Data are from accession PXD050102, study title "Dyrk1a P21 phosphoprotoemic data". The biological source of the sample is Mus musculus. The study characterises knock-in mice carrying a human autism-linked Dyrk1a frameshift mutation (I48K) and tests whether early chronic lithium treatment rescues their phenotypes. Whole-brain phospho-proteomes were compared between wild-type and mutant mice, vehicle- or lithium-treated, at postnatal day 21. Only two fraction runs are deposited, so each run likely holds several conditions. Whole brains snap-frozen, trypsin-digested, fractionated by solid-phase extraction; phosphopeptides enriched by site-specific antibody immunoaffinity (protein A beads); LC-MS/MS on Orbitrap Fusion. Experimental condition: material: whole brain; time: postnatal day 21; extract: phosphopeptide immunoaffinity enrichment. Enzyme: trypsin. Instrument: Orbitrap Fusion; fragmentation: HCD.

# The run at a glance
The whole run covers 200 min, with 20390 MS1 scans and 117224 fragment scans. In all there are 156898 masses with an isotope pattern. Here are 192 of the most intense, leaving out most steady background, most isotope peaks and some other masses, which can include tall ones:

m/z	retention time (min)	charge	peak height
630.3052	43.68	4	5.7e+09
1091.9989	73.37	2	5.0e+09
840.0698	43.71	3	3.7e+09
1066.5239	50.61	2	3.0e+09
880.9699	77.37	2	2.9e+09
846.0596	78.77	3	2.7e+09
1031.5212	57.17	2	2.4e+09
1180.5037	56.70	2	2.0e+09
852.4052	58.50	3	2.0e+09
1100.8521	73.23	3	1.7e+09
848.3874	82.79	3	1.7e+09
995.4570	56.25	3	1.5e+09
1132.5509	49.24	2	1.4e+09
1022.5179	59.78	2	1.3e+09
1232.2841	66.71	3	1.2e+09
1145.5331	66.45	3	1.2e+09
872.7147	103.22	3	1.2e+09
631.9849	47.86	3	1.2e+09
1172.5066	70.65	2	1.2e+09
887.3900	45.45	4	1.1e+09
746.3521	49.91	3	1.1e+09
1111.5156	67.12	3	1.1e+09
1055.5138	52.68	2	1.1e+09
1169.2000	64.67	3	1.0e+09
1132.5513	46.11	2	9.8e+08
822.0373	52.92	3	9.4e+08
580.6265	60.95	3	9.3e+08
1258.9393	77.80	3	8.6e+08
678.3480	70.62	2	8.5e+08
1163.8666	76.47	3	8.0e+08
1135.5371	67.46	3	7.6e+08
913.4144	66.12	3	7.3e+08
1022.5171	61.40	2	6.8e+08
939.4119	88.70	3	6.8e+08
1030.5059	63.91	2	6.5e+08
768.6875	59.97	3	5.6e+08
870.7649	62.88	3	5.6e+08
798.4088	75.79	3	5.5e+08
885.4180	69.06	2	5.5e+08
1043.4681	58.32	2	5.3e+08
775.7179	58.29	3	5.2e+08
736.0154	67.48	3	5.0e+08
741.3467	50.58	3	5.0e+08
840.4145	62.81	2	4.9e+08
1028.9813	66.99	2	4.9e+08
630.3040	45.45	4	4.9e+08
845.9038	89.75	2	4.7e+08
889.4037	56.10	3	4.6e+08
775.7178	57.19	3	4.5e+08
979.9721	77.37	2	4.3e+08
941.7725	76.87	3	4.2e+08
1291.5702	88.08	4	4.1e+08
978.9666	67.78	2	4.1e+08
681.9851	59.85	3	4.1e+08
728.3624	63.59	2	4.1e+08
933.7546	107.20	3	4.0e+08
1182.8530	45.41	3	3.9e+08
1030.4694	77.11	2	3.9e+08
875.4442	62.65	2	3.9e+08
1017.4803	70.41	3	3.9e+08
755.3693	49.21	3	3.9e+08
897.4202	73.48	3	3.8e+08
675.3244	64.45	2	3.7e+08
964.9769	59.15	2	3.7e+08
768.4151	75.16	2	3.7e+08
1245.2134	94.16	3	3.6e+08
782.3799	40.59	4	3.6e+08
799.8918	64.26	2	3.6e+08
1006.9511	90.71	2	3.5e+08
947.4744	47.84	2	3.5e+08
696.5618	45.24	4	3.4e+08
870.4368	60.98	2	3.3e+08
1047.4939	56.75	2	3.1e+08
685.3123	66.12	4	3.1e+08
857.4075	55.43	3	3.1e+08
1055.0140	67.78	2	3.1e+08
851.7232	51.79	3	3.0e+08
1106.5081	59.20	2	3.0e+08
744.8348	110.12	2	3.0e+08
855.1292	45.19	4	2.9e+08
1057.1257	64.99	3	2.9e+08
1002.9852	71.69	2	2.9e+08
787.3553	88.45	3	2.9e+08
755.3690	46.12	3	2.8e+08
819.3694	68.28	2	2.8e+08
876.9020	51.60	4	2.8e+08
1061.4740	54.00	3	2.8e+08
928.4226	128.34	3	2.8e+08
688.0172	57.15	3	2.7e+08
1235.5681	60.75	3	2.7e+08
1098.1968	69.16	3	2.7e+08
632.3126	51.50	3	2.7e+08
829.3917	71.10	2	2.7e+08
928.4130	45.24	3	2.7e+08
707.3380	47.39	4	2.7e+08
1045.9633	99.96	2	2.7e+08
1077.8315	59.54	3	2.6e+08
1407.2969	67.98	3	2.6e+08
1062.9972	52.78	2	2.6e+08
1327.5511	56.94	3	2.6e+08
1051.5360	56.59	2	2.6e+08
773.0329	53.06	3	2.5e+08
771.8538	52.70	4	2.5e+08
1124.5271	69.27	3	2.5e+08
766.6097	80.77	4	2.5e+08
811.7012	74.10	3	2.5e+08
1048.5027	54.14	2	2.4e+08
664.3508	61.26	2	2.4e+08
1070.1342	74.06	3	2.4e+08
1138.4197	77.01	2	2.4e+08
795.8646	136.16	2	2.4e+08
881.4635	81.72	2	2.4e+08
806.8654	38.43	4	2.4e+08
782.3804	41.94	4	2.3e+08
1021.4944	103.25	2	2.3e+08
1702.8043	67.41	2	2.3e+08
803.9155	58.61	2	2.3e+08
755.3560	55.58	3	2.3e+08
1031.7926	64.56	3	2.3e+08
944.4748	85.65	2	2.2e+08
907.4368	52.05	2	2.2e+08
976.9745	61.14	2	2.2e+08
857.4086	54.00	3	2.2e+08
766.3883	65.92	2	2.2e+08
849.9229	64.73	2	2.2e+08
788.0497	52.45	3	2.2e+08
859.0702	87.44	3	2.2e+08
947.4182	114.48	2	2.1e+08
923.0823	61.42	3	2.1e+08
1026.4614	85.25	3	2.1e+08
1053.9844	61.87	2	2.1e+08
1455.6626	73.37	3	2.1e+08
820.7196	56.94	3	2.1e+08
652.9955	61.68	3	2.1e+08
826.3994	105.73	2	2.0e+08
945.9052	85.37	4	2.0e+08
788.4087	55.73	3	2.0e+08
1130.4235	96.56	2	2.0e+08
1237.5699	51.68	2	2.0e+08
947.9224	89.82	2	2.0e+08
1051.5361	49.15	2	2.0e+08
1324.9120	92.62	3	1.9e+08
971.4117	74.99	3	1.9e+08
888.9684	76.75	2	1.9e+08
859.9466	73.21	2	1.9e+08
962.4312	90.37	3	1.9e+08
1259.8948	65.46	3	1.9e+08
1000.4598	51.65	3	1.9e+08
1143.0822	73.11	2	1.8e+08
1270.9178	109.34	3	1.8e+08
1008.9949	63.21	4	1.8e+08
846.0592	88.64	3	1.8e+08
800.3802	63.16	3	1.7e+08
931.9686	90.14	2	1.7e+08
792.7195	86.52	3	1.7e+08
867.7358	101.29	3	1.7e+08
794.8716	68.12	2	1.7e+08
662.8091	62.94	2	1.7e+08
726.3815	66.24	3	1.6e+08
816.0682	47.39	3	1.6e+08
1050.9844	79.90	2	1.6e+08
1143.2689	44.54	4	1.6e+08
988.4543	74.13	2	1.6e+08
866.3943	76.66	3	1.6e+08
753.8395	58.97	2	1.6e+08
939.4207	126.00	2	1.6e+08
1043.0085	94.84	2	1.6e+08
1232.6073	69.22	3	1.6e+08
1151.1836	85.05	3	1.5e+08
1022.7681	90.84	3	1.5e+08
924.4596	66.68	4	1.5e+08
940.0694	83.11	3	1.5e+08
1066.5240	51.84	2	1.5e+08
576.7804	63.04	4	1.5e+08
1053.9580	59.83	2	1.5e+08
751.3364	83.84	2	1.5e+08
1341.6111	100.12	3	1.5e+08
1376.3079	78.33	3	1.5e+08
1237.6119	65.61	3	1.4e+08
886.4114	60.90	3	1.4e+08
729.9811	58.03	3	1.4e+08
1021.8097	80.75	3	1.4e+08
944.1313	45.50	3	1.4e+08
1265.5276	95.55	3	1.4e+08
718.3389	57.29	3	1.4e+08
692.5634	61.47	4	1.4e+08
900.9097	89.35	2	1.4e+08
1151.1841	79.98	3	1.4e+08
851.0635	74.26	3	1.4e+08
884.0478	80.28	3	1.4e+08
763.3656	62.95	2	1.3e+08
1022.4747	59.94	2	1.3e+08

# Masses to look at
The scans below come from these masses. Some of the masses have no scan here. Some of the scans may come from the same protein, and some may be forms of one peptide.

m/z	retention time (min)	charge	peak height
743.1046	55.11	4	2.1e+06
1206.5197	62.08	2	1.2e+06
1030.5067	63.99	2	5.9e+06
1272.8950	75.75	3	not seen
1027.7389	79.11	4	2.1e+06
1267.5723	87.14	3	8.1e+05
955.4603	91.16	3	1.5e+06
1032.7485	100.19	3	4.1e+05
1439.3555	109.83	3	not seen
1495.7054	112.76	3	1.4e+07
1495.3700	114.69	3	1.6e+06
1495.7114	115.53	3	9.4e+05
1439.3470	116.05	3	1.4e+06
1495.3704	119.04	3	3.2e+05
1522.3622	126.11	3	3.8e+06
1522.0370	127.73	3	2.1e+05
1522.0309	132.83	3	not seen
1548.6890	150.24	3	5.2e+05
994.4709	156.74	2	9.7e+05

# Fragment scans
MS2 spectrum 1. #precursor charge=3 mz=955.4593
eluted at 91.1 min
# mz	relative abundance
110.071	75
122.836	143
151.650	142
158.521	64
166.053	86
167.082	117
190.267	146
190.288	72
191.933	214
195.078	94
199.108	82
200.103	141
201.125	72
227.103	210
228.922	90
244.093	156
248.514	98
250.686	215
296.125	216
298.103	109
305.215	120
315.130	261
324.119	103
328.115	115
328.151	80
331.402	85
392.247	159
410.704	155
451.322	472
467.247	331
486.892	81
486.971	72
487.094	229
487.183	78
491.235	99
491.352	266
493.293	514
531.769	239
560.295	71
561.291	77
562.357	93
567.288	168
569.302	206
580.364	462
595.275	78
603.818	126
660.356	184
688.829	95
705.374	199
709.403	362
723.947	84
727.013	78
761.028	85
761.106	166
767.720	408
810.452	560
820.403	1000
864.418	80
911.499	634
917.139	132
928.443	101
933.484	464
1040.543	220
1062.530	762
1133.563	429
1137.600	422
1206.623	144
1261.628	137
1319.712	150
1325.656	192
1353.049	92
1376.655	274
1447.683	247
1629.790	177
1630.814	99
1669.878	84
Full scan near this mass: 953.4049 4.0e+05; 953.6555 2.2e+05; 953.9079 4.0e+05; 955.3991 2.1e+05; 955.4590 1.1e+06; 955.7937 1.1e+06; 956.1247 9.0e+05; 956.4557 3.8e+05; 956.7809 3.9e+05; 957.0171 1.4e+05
Possible identities:
1. [TMTpro]-STPDDLEAQDALS[Phospho]PETTEEK[TMTpro] [99%]
Protein: NCK-interacting protein with SH3 domain (Nckipsd, Q9ESJ4)
Peak identities: 451.32 = y1, 580.36 = y2, 709.40 = y3, 810.45 = y4, 911.50 = y5, 1040.54 = y6, 1137.60 = y7, 569.30 = y7(2+), 392.25 = b1, 493.29 = b2, 705.37 = b4, 820.40 = b5, 933.48 = b6, 1062.53 = b7, 1133.56 = b8, 1261.63 = b9, 1376.66 = b10, 1447.68 = b11, 560.30 = y7-18(2+), 1206.62 = y8-98, 603.82 = y8-98(2+), 1319.71 = y9-98, 660.36 = y9-98(2+), 1629.79 = b13-98, 562.36 = a3, 199.11 = internal TP, 200.10 = internal AQ, 227.10 = internal PE, 244.09 = internal QD, 315.13 = internal AQD, 328.12 = internal PDD, 328.15 = internal PET, 305.22 = whole tag

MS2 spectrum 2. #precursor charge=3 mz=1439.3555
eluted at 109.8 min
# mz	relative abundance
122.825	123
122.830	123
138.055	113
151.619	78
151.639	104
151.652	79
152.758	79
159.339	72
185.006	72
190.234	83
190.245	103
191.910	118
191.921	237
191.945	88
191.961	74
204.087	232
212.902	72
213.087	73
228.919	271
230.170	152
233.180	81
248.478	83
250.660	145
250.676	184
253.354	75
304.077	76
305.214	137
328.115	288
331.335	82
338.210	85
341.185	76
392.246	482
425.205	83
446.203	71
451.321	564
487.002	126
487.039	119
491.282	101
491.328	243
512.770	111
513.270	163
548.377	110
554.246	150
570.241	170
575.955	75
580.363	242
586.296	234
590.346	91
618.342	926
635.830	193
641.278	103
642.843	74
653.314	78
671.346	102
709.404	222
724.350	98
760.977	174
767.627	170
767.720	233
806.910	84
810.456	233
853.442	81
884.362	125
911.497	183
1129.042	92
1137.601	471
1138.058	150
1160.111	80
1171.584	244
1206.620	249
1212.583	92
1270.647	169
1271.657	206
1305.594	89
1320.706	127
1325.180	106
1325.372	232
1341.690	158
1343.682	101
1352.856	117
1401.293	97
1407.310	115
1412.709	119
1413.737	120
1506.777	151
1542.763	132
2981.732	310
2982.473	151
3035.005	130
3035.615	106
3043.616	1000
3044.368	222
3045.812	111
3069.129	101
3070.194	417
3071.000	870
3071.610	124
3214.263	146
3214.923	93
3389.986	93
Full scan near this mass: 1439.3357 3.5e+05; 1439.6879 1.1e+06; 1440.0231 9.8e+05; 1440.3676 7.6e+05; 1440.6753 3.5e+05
Compared with scan 1, this peptide measures about 1451.69 Da heavier. The peaks in common include that scan's b1, y1, y2, y3, y4, y5 and y7.
Possible identities:
1. [TMTpro]-SPEPPTEEVAAETNSTPDDLEAQDALS[Phospho]PETTEEK[TMTpro] [85%]
Protein: NCK-interacting protein with SH3 domain (Nckipsd, Q9ESJ4)
Peak identities: 451.32 = y1, 580.36 = y2, 709.40 = y3, 810.46 = y4, 911.50 = y5, 1137.60 = y7, 392.25 = b1, 618.34 = b3, 1171.58 = b8, 1270.65 = b9, 1341.69 = b10, 1412.71 = b11, 1206.62 = y8-98, 590.35 = a3, 328.12 = internal PDD, 425.21 = internal EPPT, 554.25 = internal PPTEE, 570.24 = internal PDDLE, 641.28 = internal PDDLEA, 653.31 = internal PPTEEV, 305.21 = whole tag, 1271.66 = b9 13C

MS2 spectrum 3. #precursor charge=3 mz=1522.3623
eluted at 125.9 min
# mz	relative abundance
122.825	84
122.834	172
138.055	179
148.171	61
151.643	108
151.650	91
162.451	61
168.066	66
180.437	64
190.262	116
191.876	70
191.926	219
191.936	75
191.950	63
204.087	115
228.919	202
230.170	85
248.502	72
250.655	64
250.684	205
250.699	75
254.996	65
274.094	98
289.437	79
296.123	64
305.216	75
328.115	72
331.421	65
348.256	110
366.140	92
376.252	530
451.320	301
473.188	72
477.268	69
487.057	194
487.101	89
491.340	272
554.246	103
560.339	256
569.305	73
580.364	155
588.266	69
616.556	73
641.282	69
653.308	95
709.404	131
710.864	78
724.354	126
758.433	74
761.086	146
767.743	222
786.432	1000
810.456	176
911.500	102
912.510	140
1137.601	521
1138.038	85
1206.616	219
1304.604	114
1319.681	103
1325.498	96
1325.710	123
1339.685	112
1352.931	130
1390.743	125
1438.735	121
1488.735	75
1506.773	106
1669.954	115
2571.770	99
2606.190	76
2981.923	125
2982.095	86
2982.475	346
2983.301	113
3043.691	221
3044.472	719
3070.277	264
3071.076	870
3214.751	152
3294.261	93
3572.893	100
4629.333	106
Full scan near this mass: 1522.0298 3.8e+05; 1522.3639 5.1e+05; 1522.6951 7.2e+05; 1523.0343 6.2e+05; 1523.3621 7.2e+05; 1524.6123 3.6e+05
Possible identities:
1. [TMTpro]-APSPEPPTEEVAAETNST[Phospho]PDDLEAQDALS[Phospho]PETTEEK[TMTpro] at M+1 [50%]
2. [TMTpro]-APSPEPPTEEVAAETNS[Phospho]TPDDLEAQDALS[Phospho]PETTEEK[TMTpro] at M+1 [25%]
3. [TMTpro]-APSPEPPTEEVAAET[Phospho]NSTPDDLEAQDALS[Phospho]PETTEEK[TMTpro] at M+1 [15%]
Localization is not certain.
Protein: NCK-interacting protein with SH3 domain (Nckipsd, Q9ESJ4)
Peak identities, taking the likeliest candidate: 451.32 = y1, 580.36 = y2, 709.40 = y3, 810.46 = y4, 911.50 = y5, 1137.60 = y7, 569.31 = y7(2+), 1304.60 = y8, 1488.74 = y10, 376.25 = b1, 560.34 = b3, 786.43 = b5, 1339.69 = b10, 1438.74 = b11, 1206.62 = y8-98, 1319.68 = y9-98, 1390.74 = y10-98, 348.26 = a1, 328.12 = internal PDD, 473.19 = internal DDLE, 554.25 = internal PPTEE, 641.28 = internal PDDLEA, 305.22 = whole tag, 912.51 = y5 13C

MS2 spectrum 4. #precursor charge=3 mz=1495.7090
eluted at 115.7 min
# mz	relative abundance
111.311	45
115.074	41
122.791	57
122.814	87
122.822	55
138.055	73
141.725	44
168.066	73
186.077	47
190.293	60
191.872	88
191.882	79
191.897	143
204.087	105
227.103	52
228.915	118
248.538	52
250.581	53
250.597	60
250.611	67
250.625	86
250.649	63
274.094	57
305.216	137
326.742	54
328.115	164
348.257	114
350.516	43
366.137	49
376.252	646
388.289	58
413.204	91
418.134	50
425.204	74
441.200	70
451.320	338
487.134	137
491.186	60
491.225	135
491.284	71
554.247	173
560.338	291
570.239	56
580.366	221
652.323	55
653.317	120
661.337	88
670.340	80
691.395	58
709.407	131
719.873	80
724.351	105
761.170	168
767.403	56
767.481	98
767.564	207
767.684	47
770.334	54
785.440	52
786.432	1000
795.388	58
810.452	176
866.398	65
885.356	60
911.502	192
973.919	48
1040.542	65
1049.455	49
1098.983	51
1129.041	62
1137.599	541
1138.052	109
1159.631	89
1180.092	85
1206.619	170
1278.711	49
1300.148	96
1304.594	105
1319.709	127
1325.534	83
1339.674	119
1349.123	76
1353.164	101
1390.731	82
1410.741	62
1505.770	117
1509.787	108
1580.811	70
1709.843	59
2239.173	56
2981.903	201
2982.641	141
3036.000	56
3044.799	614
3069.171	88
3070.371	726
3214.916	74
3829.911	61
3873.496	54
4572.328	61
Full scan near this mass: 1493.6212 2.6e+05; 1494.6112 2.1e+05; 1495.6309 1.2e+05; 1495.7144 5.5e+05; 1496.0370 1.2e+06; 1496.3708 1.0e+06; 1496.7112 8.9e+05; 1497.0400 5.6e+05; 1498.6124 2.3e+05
Possible identities:
1. [TMTpro]-APSPEPPTEEVAAETNSTPDDLEAQDALS[Phospho]PETTEEK[TMTpro] at M+1 [85%]
2. [TMTpro]-APSPEPPTEEVAAETN[Deamidated]STPDDLEAQDALS[Phospho]PETTEEK[TMTpro] [10%]
3. [TMTpro]-APSPEPPTEEVAAETNSTPDDLEAQ[Deamidated]DALS[Phospho]PETTEEK[TMTpro] [5%]
Either deamidation, or the instrument picked a heavier isotope.
Protein: NCK-interacting protein with SH3 domain (Nckipsd, Q9ESJ4)
Peak identities, taking the likeliest candidate: 451.32 = y1, 580.37 = y2, 709.41 = y3, 810.45 = y4, 911.50 = y5, 1040.54 = y6, 1137.60 = y7, 1304.59 = y8, 866.40 = y12(2+), 376.25 = b1, 560.34 = b3, 786.43 = b5, 1339.67 = b10, 1509.79 = b12, 1580.81 = b13, 1709.84 = b14, 691.40 = y3-18, 1206.62 = y8-98, 1319.71 = y9-98, 1390.73 = y10-98, 1505.77 = y11-98, 348.26 = a1, 328.12 = internal PDD, 425.20 = internal EPPT, 441.20 = internal PDDL, 554.25 = internal PPTEE, 570.24 = internal PDDLE, 653.32 = internal PPTEEV, 305.22 = whole tag

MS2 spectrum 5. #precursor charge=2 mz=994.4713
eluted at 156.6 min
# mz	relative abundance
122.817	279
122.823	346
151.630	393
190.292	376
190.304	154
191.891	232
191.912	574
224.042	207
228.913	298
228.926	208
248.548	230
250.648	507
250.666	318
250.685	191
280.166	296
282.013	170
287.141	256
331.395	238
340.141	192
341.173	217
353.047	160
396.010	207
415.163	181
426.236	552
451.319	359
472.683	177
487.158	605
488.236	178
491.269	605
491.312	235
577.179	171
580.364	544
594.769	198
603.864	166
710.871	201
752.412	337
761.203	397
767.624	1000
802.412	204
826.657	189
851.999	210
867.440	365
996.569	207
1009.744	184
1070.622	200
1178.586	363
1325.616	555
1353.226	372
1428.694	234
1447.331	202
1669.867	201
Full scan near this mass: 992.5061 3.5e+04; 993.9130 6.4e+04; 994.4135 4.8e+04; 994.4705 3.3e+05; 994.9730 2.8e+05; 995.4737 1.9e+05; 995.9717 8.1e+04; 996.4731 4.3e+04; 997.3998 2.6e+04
Possible identities:
1. [Acetyl]-MLPSLQES[Phospho]LDGDEK[TMTpro] [85%]
Protein: Protein Njmu-R1 (Q9CYI0)
Peak identities: 451.32 = y1, 580.36 = y2, 752.41 = y4, 867.44 = y5, 287.14 = b2, 1178.59 = y8-98, 802.41 = y12-98(2+)

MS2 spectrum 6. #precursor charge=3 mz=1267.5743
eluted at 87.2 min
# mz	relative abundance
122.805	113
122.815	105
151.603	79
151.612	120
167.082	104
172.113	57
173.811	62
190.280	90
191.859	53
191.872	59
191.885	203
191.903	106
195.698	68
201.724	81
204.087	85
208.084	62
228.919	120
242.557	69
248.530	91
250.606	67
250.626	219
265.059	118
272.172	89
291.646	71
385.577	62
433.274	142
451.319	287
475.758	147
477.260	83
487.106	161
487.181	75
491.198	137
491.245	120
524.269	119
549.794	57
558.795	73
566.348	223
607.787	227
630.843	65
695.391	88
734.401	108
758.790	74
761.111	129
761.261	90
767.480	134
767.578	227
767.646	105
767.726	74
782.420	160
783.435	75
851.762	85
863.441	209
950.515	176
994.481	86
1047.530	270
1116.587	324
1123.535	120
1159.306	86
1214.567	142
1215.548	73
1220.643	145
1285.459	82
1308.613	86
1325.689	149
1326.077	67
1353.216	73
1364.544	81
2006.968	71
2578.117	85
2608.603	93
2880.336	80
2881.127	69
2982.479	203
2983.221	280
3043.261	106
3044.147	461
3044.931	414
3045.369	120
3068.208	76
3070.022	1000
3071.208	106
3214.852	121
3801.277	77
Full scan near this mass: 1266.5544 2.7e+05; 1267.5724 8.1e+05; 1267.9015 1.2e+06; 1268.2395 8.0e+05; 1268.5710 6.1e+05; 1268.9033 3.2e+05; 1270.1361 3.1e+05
Possible identities:
1. [TMTpro]-QTAEEMEGQSQEADGVNTT[Phospho]PVPS[Phospho]PASEDK[TMTpro] [60%]
2. [TMTpro]-QTAEEMEGQS[Phospho]QEADGVNTTPVPS[Phospho]PASEDK[TMTpro] [15%]
3. [TMTpro]-QTAEEMEGQSQEADGVNT[Phospho]TPVPS[Phospho]PASEDK[TMTpro] [15%]
Localization is not certain.
Protein: Mono-ADP ribosylhydrolase 2 (Macrod2, A2AS33)
Peak identities, taking the likeliest candidate: 451.32 = y1, 566.35 = y2, 695.39 = y3, 782.42 = y4, 950.52 = y6, 475.76 = y6(2+), 1214.57 = y8, 607.79 = y8(2+), 433.27 = b1, 734.40 = b4, 863.44 = b5, 994.48 = b6, 1123.54 = b7, 1308.61 = b9, 1116.59 = y8-98, 558.80 = y8-98(2+)

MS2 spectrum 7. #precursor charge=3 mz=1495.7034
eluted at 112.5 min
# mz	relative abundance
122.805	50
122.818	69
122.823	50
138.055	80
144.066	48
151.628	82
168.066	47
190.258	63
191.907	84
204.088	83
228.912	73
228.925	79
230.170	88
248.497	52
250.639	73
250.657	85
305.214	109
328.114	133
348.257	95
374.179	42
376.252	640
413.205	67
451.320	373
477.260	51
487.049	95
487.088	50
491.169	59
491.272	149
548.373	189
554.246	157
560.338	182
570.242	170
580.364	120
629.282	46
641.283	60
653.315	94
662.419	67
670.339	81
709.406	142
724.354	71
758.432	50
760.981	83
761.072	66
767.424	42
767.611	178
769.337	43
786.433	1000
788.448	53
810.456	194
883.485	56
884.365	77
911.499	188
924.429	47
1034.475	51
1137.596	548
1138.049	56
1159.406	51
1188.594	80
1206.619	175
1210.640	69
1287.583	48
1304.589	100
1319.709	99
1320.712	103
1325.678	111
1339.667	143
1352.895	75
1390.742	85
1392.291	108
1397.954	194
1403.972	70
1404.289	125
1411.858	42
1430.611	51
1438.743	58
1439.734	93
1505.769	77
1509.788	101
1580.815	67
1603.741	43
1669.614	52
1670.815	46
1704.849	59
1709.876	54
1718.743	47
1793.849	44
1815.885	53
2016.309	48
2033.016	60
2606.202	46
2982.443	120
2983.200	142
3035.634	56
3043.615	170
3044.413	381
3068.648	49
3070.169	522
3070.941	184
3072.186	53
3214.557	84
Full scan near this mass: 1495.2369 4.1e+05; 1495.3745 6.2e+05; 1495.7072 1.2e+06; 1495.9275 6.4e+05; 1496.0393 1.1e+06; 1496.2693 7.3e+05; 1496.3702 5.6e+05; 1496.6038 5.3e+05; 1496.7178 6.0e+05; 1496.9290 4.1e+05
Possible identities:
1. [TMTpro]-APSPEPPTEEVAAETNSTPDDLEAQDALS[Phospho]PETTEEK[TMTpro] at M+1 [80%]
2. [TMTpro]-APSPEPPTEEVAAETN[Deamidated]STPDDLEAQDALS[Phospho]PETTEEK[TMTpro] [15%]
Either deamidation, or the instrument picked a heavier isotope.
Protein: NCK-interacting protein with SH3 domain (Nckipsd, Q9ESJ4)
Peak identities, taking the likeliest candidate: 451.32 = y1, 580.36 = y2, 709.41 = y3, 810.46 = y4, 911.50 = y5, 1137.60 = y7, 1304.59 = y8, 1603.74 = y11, 376.25 = b1, 560.34 = b3, 786.43 = b5, 883.49 = b6, 1210.64 = b9, 1339.67 = b10, 1438.74 = b11, 1509.79 = b12, 1580.82 = b13, 1206.62 = y8-98, 1319.71 = y9-98, 1390.74 = y10-98, 1505.77 = y11-98, 1704.85 = y13-98, 348.26 = a1, 328.11 = internal PDD, 554.25 = internal PPTEE, 570.24 = internal PDDLE, 641.28 = internal PDDLEA, 653.32 = internal PPTEEV, 305.21 = whole tag, 1320.71 = y9-98 13C, 1439.73 = b11 13C

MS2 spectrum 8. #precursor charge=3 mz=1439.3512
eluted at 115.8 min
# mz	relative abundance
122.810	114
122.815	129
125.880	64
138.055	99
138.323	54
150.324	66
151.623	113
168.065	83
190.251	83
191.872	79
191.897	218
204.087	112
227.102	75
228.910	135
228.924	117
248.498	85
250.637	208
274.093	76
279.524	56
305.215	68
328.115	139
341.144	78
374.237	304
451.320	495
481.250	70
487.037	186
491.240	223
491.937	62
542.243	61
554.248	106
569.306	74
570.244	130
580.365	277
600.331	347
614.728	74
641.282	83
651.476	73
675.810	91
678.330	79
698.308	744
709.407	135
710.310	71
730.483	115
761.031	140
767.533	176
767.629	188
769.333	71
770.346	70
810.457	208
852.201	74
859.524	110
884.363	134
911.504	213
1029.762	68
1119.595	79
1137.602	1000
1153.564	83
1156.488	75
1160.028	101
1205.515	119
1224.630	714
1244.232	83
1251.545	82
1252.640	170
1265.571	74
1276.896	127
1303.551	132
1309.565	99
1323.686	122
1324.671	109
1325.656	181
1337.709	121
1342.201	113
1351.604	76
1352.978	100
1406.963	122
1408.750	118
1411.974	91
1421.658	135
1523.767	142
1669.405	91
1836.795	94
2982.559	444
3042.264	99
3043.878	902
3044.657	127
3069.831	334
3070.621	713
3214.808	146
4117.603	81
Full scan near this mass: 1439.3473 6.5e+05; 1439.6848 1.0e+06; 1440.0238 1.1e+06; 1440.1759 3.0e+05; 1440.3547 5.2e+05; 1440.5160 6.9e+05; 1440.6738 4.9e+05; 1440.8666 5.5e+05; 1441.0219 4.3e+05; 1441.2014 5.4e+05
The same precursor as scan 2, but 6 min later. A modification may sit on another residue here, which would move the fragments between the two sites. Shared peaks include scan 2's y1, y2, y3, y4, y5 and y7.
Possible identities:
1. [TMTpro]-S[Phospho]PEPPTEEVAAETNSTPDDLEAQDALSPETTEEK[TMTpro] [90%]
Protein: NCK-interacting protein with SH3 domain (Nckipsd, Q9ESJ4)
Peak identities: 451.32 = y1, 580.37 = y2, 709.41 = y3, 810.46 = y4, 911.50 = y5, 1137.60 = y7, 569.31 = y7(2+), 1224.63 = y8, 1337.71 = y9, 1408.75 = y10, 1523.77 = y11, 698.31 = b3, 1251.55 = b8, 1421.66 = b10, 1836.80 = b14, 1119.60 = y7-18, 600.33 = b3-98, 1153.56 = b8-98, 1252.64 = b9-98, 1323.69 = b10-98, 328.12 = internal PDD, 554.25 = internal PPTEE, 570.24 = internal PDDLE, 641.28 = internal PDDLEA, 305.22 = whole tag

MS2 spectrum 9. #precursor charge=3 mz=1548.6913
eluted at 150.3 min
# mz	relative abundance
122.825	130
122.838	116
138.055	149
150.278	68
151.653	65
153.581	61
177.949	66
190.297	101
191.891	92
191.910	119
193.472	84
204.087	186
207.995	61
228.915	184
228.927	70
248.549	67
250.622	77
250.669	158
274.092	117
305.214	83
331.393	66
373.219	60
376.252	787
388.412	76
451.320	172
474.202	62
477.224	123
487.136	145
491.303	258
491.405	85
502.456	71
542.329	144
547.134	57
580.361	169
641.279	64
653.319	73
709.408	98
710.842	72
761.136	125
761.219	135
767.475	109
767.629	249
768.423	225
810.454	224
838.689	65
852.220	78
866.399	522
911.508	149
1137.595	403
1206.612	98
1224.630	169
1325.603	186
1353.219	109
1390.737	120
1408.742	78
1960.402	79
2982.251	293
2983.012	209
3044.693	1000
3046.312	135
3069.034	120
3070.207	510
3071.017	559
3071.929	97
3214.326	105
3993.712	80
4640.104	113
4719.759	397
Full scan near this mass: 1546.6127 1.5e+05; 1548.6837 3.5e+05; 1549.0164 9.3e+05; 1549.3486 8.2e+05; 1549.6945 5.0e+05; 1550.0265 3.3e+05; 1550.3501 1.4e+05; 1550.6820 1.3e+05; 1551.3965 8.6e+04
Possible identities:
1. [TMTpro]-APS[Phospho]PEPPTEEVAAETNS[Phospho]T[Phospho]PDDLEAQDALSPETTEEK[TMTpro] [20%]
2. [TMTpro]-APS[Phospho]PEPPT[Phospho]EEVAAETNST[Phospho]PDDLEAQDALSPETTEEK[TMTpro] [15%]
3. [TMTpro]-APS[Phospho]PEPPTEEVAAET[Phospho]NST[Phospho]PDDLEAQDALSPETTEEK[TMTpro] [10%]
4. [TMTpro]-APS[Phospho]PEPPTEEVAAETNST[Phospho]PDDLEAQDALS[Phospho]PETTEEK[TMTpro] [10%]
Localization is not certain.
Protein: NCK-interacting protein with SH3 domain (Nckipsd, Q9ESJ4), if the peptide is right
Peak identities, taking the likeliest candidate: 451.32 = y1, 580.36 = y2, 709.41 = y3, 810.45 = y4, 911.51 = y5, 1137.60 = y7, 1224.63 = y8, 1408.74 = y10, 376.25 = b1, 866.40 = b5, 1206.61 = y8-18, 1390.74 = y10-18, 542.33 = b3-98, 768.42 = b5-98, 641.28 = internal PDDLEA, 653.32 = internal PPTEEV, 305.21 = whole tag

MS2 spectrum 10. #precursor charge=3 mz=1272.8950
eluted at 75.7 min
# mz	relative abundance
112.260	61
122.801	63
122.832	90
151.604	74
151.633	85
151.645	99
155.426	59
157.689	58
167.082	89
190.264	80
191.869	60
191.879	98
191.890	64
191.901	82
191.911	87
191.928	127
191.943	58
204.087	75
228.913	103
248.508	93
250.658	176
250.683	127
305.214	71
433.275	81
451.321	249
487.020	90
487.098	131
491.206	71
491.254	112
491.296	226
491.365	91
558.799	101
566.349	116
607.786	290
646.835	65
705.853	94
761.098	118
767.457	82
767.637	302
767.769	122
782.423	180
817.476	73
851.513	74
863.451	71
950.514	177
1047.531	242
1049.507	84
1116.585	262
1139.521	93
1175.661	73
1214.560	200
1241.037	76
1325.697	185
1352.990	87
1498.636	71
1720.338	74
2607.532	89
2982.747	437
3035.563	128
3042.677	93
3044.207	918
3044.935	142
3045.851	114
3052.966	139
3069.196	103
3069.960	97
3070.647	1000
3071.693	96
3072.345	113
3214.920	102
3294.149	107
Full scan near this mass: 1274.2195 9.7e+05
Possible identities:
1. [TMTpro]-QTAEEM[Oxidation]EGQSQEADGVNTT[Phospho]PVPS[Phospho]PASEDK[TMTpro] [55%]
2. [TMTpro]-QTAEEM[Oxidation]EGQS[Phospho]QEADGVNTTPVPS[Phospho]PASEDK[TMTpro] [20%]
3. [TMTpro]-QTAEEM[Oxidation]EGQSQEADGVNT[Phospho]TPVPS[Phospho]PASEDK[TMTpro] [15%]
Localization is not certain.
Protein: Mono-ADP ribosylhydrolase 2 (Macrod2, A2AS33)
Peak identities, taking the likeliest candidate: 451.32 = y1, 566.35 = y2, 782.42 = y4, 950.51 = y6, 1214.56 = y8, 607.79 = y8(2+), 705.85 = y10(2+), 433.28 = b1, 863.45 = b5, 1139.52 = b7, 1116.59 = y8-98, 558.80 = y8-98(2+), 305.21 = whole tag

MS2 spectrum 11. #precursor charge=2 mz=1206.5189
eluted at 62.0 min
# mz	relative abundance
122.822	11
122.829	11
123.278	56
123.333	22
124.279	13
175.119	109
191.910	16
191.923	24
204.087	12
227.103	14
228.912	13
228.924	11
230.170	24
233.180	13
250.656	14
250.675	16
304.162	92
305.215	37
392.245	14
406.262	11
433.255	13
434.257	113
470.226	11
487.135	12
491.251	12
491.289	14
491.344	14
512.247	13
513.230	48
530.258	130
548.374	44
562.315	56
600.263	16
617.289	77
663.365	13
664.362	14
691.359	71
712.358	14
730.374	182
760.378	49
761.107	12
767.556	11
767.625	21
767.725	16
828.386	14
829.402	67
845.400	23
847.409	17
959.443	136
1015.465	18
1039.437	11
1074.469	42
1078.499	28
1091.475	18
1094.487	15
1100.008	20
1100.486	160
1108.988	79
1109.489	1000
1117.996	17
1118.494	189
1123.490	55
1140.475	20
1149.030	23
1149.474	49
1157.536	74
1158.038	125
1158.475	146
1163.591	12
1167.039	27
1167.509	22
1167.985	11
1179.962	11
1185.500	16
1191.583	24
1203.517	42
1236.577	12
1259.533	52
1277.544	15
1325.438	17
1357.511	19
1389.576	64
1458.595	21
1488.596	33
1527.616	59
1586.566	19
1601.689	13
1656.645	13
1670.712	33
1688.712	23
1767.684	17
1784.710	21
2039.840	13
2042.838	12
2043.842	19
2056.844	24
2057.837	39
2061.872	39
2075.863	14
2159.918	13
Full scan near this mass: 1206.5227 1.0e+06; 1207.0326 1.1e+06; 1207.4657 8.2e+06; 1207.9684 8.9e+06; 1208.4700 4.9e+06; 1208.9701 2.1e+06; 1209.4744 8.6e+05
Possible identities:
1. [TMTpro]-SSGQES[Phospho]ESIPEYTAEEER [70%]
2. [TMTpro]-SSGQESES[Phospho]IPEYTAEEER [20%]
Localization is not certain.
Protein: Protein prune homolog 2 (Prune2, Q52KR3)
Peak identities, taking the likeliest candidate: 175.12 = y1, 304.16 = y2, 1123.49 = y9, 1236.58 = y10, 392.25 = b1, 664.36 = b4, 1078.50 = b8-98, 1158.48 = b8-18, 1191.58 = b9-98, 1157.54 = prec-98(2+), 305.22 = whole tag, 1158.04 = prec-98(2+) 13C

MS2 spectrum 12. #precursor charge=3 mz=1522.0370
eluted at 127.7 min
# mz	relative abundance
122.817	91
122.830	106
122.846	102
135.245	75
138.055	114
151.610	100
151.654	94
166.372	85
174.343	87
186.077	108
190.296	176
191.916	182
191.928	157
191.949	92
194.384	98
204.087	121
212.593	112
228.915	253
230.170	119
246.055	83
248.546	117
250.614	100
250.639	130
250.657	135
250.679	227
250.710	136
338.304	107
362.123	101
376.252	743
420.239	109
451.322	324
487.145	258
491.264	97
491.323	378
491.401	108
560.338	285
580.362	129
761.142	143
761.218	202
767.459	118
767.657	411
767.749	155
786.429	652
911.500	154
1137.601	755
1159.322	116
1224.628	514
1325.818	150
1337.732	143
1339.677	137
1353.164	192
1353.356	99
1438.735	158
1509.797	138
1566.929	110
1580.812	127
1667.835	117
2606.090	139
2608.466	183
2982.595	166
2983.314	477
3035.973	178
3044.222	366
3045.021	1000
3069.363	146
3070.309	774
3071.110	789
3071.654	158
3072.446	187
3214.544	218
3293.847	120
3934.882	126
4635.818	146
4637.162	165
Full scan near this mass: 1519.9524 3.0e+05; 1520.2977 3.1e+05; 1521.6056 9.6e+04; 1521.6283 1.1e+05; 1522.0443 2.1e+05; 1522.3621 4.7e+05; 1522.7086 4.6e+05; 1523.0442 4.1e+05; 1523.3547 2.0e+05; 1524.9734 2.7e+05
Relative to scan 2, the neutral mass is about 248.04 Da heavier. The peaks in common include that scan's y1, y2, y5 and y7.
Possible identities:
1. [TMTpro]-APSPEPPTEEVAAETNS[Phospho]T[Phospho]PDDLEAQDALSPETTEEK[TMTpro] [50%]
2. [TMTpro]-APSPEPPTEEVAAET[Phospho]NST[Phospho]PDDLEAQDALSPETTEEK[TMTpro] [25%]
3. [TMTpro]-APSPEPPTEEVAAET[Phospho]NS[Phospho]TPDDLEAQDALSPETTEEK[TMTpro] [15%]
Localization is not certain.
Protein: NCK-interacting protein with SH3 domain (Nckipsd, Q9ESJ4)
Peak identities, taking the likeliest candidate: 451.32 = y1, 580.36 = y2, 911.50 = y5, 1137.60 = y7, 1224.63 = y8, 1337.73 = y9, 376.25 = b1, 560.34 = b3, 786.43 = b5, 1339.68 = b10, 1438.74 = b11, 1509.80 = b12, 1580.81 = b13

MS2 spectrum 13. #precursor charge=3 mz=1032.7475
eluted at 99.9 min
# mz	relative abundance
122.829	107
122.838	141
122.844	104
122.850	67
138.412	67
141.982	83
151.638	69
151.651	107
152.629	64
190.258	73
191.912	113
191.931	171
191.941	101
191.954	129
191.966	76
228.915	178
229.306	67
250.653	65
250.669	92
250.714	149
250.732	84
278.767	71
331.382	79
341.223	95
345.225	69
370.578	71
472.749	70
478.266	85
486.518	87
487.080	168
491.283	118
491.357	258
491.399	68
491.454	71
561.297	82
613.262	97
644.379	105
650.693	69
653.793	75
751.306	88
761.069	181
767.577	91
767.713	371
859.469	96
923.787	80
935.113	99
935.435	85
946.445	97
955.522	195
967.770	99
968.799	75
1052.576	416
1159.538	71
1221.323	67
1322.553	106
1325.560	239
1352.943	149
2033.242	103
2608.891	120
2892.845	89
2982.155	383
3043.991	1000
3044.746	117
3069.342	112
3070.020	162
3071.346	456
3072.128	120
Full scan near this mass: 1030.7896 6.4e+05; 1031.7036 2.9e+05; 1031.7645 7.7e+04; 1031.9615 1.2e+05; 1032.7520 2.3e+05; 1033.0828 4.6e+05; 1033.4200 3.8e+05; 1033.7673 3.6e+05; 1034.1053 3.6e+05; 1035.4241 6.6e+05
Possible identities:
1. [TMTpro]-NRS[Phospho]PSDS[Phospho]DM[Oxidation]EDYS[Phospho]PPPSLSEVAR [35%]
2. [TMTpro]-NRS[Phospho]PS[Phospho]DSDM[Oxidation]EDYS[Phospho]PPPSLSEVAR [30%]
3. [TMTpro]-NRSPS[Phospho]DS[Phospho]DM[Oxidation]EDYS[Phospho]PPPSLSEVAR [5%]
Localization is not certain.
Protein: Nipped-B-like protein (Nipbl, Q6KCD5), if the peptide is right
Peak identities, taking the likeliest candidate: 345.23 = y3, 561.30 = y5, 955.52 = y9, 478.27 = y9(2+), 1052.58 = y10, 644.38 = b3-98, 613.26 = b8-98(2+), 751.31 = b10-98(2+)

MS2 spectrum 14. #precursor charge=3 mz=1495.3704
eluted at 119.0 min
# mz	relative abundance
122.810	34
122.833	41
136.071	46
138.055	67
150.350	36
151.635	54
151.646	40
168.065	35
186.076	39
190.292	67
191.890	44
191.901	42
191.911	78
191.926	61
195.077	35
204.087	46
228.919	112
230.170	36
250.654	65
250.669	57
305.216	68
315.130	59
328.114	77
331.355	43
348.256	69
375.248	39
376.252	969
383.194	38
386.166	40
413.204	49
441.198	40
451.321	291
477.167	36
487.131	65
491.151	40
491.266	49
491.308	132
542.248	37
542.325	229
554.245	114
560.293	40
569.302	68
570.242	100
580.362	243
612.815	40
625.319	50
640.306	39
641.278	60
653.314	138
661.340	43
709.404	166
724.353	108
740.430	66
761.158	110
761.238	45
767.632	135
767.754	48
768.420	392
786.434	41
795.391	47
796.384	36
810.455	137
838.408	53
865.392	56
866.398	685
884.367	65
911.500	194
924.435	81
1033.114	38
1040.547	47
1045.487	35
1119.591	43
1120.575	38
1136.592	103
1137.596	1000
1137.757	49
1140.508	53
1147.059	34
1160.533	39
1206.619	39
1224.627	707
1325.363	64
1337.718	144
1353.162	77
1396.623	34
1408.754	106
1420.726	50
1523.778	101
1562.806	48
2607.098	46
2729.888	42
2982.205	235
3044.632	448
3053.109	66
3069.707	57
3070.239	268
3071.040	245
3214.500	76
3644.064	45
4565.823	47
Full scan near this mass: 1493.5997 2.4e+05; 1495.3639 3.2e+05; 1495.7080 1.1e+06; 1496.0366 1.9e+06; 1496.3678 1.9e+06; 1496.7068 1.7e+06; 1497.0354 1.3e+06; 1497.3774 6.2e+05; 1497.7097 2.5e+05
Compared with scan 2, this peptide measures about 168.04 Da heavier. Recurring here: that scan's y1, y2, y3, y4, y5 and y7.
Possible identities:
1. [TMTpro]-APS[Phospho]PEPPTEEVAAETNSTPDDLEAQDALSPETTEEK[TMTpro] [90%]
Protein: NCK-interacting protein with SH3 domain (Nckipsd, Q9ESJ4)
Peak identities: 451.32 = y1, 580.36 = y2, 709.40 = y3, 810.46 = y4, 911.50 = y5, 1040.55 = y6, 1137.60 = y7, 569.30 = y7(2+), 1224.63 = y8, 612.82 = y8(2+), 1337.72 = y9, 1408.75 = y10, 1523.78 = y11, 376.25 = b1, 640.31 = b3, 866.40 = b5, 1119.59 = y7-18, 1120.58 = y7-17, 560.29 = y7-18(2+), 1206.62 = y8-18, 542.33 = b3-98, 768.42 = b5-98, 1420.73 = b11-98, 1562.81 = b13-98, 348.26 = a1, 838.41 = a5, 315.13 = internal AQD, 328.11 = internal PDD, 386.17 = internal AQDA, 441.20 = internal PDDL, 491.15 = internal PS[Phospho]PE, 554.25 = internal PPTEE, 570.24 = internal PDDLE, 641.28 = internal PDDLEA, 653.31 = internal PPTEEV, 305.22 = whole tag

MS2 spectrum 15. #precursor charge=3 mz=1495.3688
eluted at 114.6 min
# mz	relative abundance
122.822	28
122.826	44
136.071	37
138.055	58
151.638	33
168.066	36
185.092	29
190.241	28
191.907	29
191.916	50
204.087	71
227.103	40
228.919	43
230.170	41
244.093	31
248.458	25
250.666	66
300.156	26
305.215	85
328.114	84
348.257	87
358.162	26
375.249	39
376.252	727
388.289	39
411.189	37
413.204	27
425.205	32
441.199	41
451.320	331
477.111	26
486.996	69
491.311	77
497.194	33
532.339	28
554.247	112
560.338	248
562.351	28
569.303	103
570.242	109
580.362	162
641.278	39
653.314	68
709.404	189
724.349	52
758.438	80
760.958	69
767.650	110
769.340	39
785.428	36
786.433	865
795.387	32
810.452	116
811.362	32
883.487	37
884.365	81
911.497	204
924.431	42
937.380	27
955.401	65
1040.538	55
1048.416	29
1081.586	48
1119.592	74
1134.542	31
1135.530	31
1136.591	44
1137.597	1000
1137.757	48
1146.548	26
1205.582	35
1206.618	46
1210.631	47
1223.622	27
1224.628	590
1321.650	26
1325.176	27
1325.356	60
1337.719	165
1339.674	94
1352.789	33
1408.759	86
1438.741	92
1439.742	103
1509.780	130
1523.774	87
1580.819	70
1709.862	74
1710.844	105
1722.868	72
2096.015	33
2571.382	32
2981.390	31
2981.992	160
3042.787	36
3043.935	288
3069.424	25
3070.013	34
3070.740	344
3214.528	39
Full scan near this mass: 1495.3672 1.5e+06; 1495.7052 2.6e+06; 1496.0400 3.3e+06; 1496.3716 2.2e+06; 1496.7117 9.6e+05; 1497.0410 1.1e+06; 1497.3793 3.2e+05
Same precursor as scan 14, but 4 min earlier. A modification may sit on another residue here, which would move the fragments between the two sites. Shared peaks include that scan's y5, y6, y7, y7(2+), y8, y9, y10 and y11.
Possible identities:
1. [TMTpro]-APSPEPPTEEVAAETNST[Phospho]PDDLEAQDALSPETTEEK[TMTpro] [60%]
2. [TMTpro]-APSPEPPTEEVAAETNS[Phospho]TPDDLEAQDALSPETTEEK[TMTpro] [25%]
3. [TMTpro]-APSPEPPTEEVAAET[Phospho]NSTPDDLEAQDALSPETTEEK[TMTpro] [10%]
Localization is not certain.
Protein: NCK-interacting protein with SH3 domain (Nckipsd, Q9ESJ4)
Peak identities, taking the likeliest candidate: 451.32 = y1, 580.36 = y2, 709.40 = y3, 810.45 = y4, 911.50 = y5, 1040.54 = y6, 1137.60 = y7, 569.30 = y7(2+), 1224.63 = y8, 1337.72 = y9, 1408.76 = y10, 1523.77 = y11, 1722.87 = y13, 1146.55 = y18(2+), 376.25 = b1, 560.34 = b3, 786.43 = b5, 883.49 = b6, 1081.59 = b8, 1210.63 = b9, 1339.67 = b10, 1438.74 = b11, 1509.78 = b12, 1580.82 = b13, 1709.86 = b14, 562.35 = y2-18, 1119.59 = y7-18, 1206.62 = y8-18, 1321.65 = b10-18, 348.26 = a1, 532.34 = a3, 758.44 = a5, 185.09 = internal PS, 227.10 = internal PE, 244.09 = internal QD, 300.16 = internal EVA, 328.11 = internal PDD, 358.16 = internal EEV, 411.19 = internal PSPE, 425.21 = internal EPPT, 441.20 = internal PDDL, 554.25 = internal PPTEE, 570.24 = internal PDDLE, 641.28 = internal PDDLEA, 653.31 = internal PPTEEV, 305.22 = whole tag, 1439.74 = b11 13C

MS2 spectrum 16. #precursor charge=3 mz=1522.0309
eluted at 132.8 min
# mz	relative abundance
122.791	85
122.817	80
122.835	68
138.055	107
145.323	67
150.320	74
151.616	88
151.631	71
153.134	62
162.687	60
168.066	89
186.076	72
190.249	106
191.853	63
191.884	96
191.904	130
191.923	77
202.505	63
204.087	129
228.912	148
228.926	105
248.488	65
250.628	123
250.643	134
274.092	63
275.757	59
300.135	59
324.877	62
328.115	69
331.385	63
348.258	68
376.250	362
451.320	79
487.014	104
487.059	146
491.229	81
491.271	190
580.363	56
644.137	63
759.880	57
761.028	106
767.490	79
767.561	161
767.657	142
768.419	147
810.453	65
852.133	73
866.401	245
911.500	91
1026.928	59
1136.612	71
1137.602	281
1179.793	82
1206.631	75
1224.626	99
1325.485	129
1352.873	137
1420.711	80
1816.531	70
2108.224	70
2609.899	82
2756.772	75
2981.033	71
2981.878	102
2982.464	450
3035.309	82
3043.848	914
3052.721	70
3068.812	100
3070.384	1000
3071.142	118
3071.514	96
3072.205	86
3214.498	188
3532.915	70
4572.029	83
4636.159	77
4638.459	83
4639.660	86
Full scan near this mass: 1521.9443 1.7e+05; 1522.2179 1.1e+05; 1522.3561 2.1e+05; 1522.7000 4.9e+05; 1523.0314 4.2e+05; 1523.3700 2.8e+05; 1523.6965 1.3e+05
Possible identities:
1. [TMTpro]-APS[Phospho]PEPPTEEVAAETNST[Phospho]PDDLEAQDALSPETTEEK[TMTpro] [40%]
2. [TMTpro]-APS[Phospho]PEPPTEEVAAETNS[Phospho]TPDDLEAQDALSPETTEEK[TMTpro] [20%]
3. [TMTpro]-APS[Phospho]PEPPTEEVAAETNSTPDDLEAQDALS[Phospho]PETTEEK[TMTpro] [10%]
4. [TMTpro]-APS[Phospho]PEPPTEEVAAET[Phospho]NSTPDDLEAQDALSPETTEEK[TMTpro] [10%]
Localization is not certain.
Protein: NCK-interacting protein with SH3 domain (Nckipsd, Q9ESJ4)
Peak identities, taking the likeliest candidate: 451.32 = y1, 580.36 = y2, 810.45 = y4, 911.50 = y5, 1137.60 = y7, 1224.63 = y8, 376.25 = b1, 866.40 = b5, 768.42 = b5-98, 348.26 = a1

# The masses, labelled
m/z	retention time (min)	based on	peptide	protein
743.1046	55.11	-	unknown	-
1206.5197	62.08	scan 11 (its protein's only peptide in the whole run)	[TMTpro]-SSGQES[Phospho]ESIPEYTAEEER (site uncertain)	Prune2 (rests on one peptide)
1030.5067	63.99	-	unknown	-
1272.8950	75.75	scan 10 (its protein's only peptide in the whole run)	[TMTpro]-QTAEEM[Oxidation]EGQSQEADGVNTT[Phospho]PVPS[Phospho]PASEDK[TMTpro] (site uncertain)	Macrod2 (rests on one peptide)
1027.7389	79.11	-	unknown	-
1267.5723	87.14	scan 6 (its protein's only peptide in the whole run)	[TMTpro]-QTAEEMEGQSQEADGVNTT[Phospho]PVPS[Phospho]PASEDK[TMTpro] (site uncertain)	Macrod2 (rests on one peptide)
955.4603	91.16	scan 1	[TMTpro]-STPDDLEAQDALS[Phospho]PETTEEK[TMTpro]	Nckipsd
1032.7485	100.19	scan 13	[TMTpro]-NRS[Phospho]PSDS[Phospho]DM[Oxidation]EDYS[Phospho]PPPSLSEVAR (only a guess)	Nipbl, if the peptide is right
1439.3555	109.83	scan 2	[TMTpro]-SPEPPTEEVAAETNSTPDDLEAQDALS[Phospho]PETTEEK[TMTpro]	Nckipsd
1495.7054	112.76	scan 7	[TMTpro]-APSPEPPTEEVAAETNSTPDDLEAQDALS[Phospho]PETTEEK[TMTpro] at M+1 (uncertain)	Nckipsd
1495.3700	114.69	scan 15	[TMTpro]-APSPEPPTEEVAAETNST[Phospho]PDDLEAQDALSPETTEEK[TMTpro] (site uncertain)	Nckipsd
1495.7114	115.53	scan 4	[TMTpro]-APSPEPPTEEVAAETNSTPDDLEAQDALS[Phospho]PETTEEK[TMTpro] at M+1	Nckipsd
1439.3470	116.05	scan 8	[TMTpro]-S[Phospho]PEPPTEEVAAETNSTPDDLEAQDALSPETTEEK[TMTpro]	Nckipsd
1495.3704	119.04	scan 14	[TMTpro]-APS[Phospho]PEPPTEEVAAETNSTPDDLEAQDALSPETTEEK[TMTpro]	Nckipsd
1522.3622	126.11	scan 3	[TMTpro]-APSPEPPTEEVAAETNST[Phospho]PDDLEAQDALS[Phospho]PETTEEK[TMTpro] at M+1 (site uncertain)	Nckipsd
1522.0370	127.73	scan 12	[TMTpro]-APSPEPPTEEVAAETNS[Phospho]T[Phospho]PDDLEAQDALSPETTEEK[TMTpro] (site uncertain)	Nckipsd
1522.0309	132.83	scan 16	[TMTpro]-APS[Phospho]PEPPTEEVAAETNST[Phospho]PDDLEAQDALSPETTEEK[TMTpro] (site uncertain)	Nckipsd
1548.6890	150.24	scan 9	[TMTpro]-APS[Phospho]PEPPTEEVAAETNS[Phospho]T[Phospho]PDDLEAQDALSPETTEEK[TMTpro] (only a guess)	Nckipsd, if the peptide is right
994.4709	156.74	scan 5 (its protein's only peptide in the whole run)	[Acetyl]-MLPSLQES[Phospho]LDGDEK[TMTpro]	Protein Njmu-R1 (Q9CYI0) (rests on one peptide)

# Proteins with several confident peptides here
- Scans 1, 2, 3, 4, 7, 8, 12, 14, 15 and 16: 3 peptides of NCK-interacting protein with SH3 domain (Nckipsd, Q9ESJ4). These scans cover residues 258-293 of its 714 residues. Scan 9 may belong here too.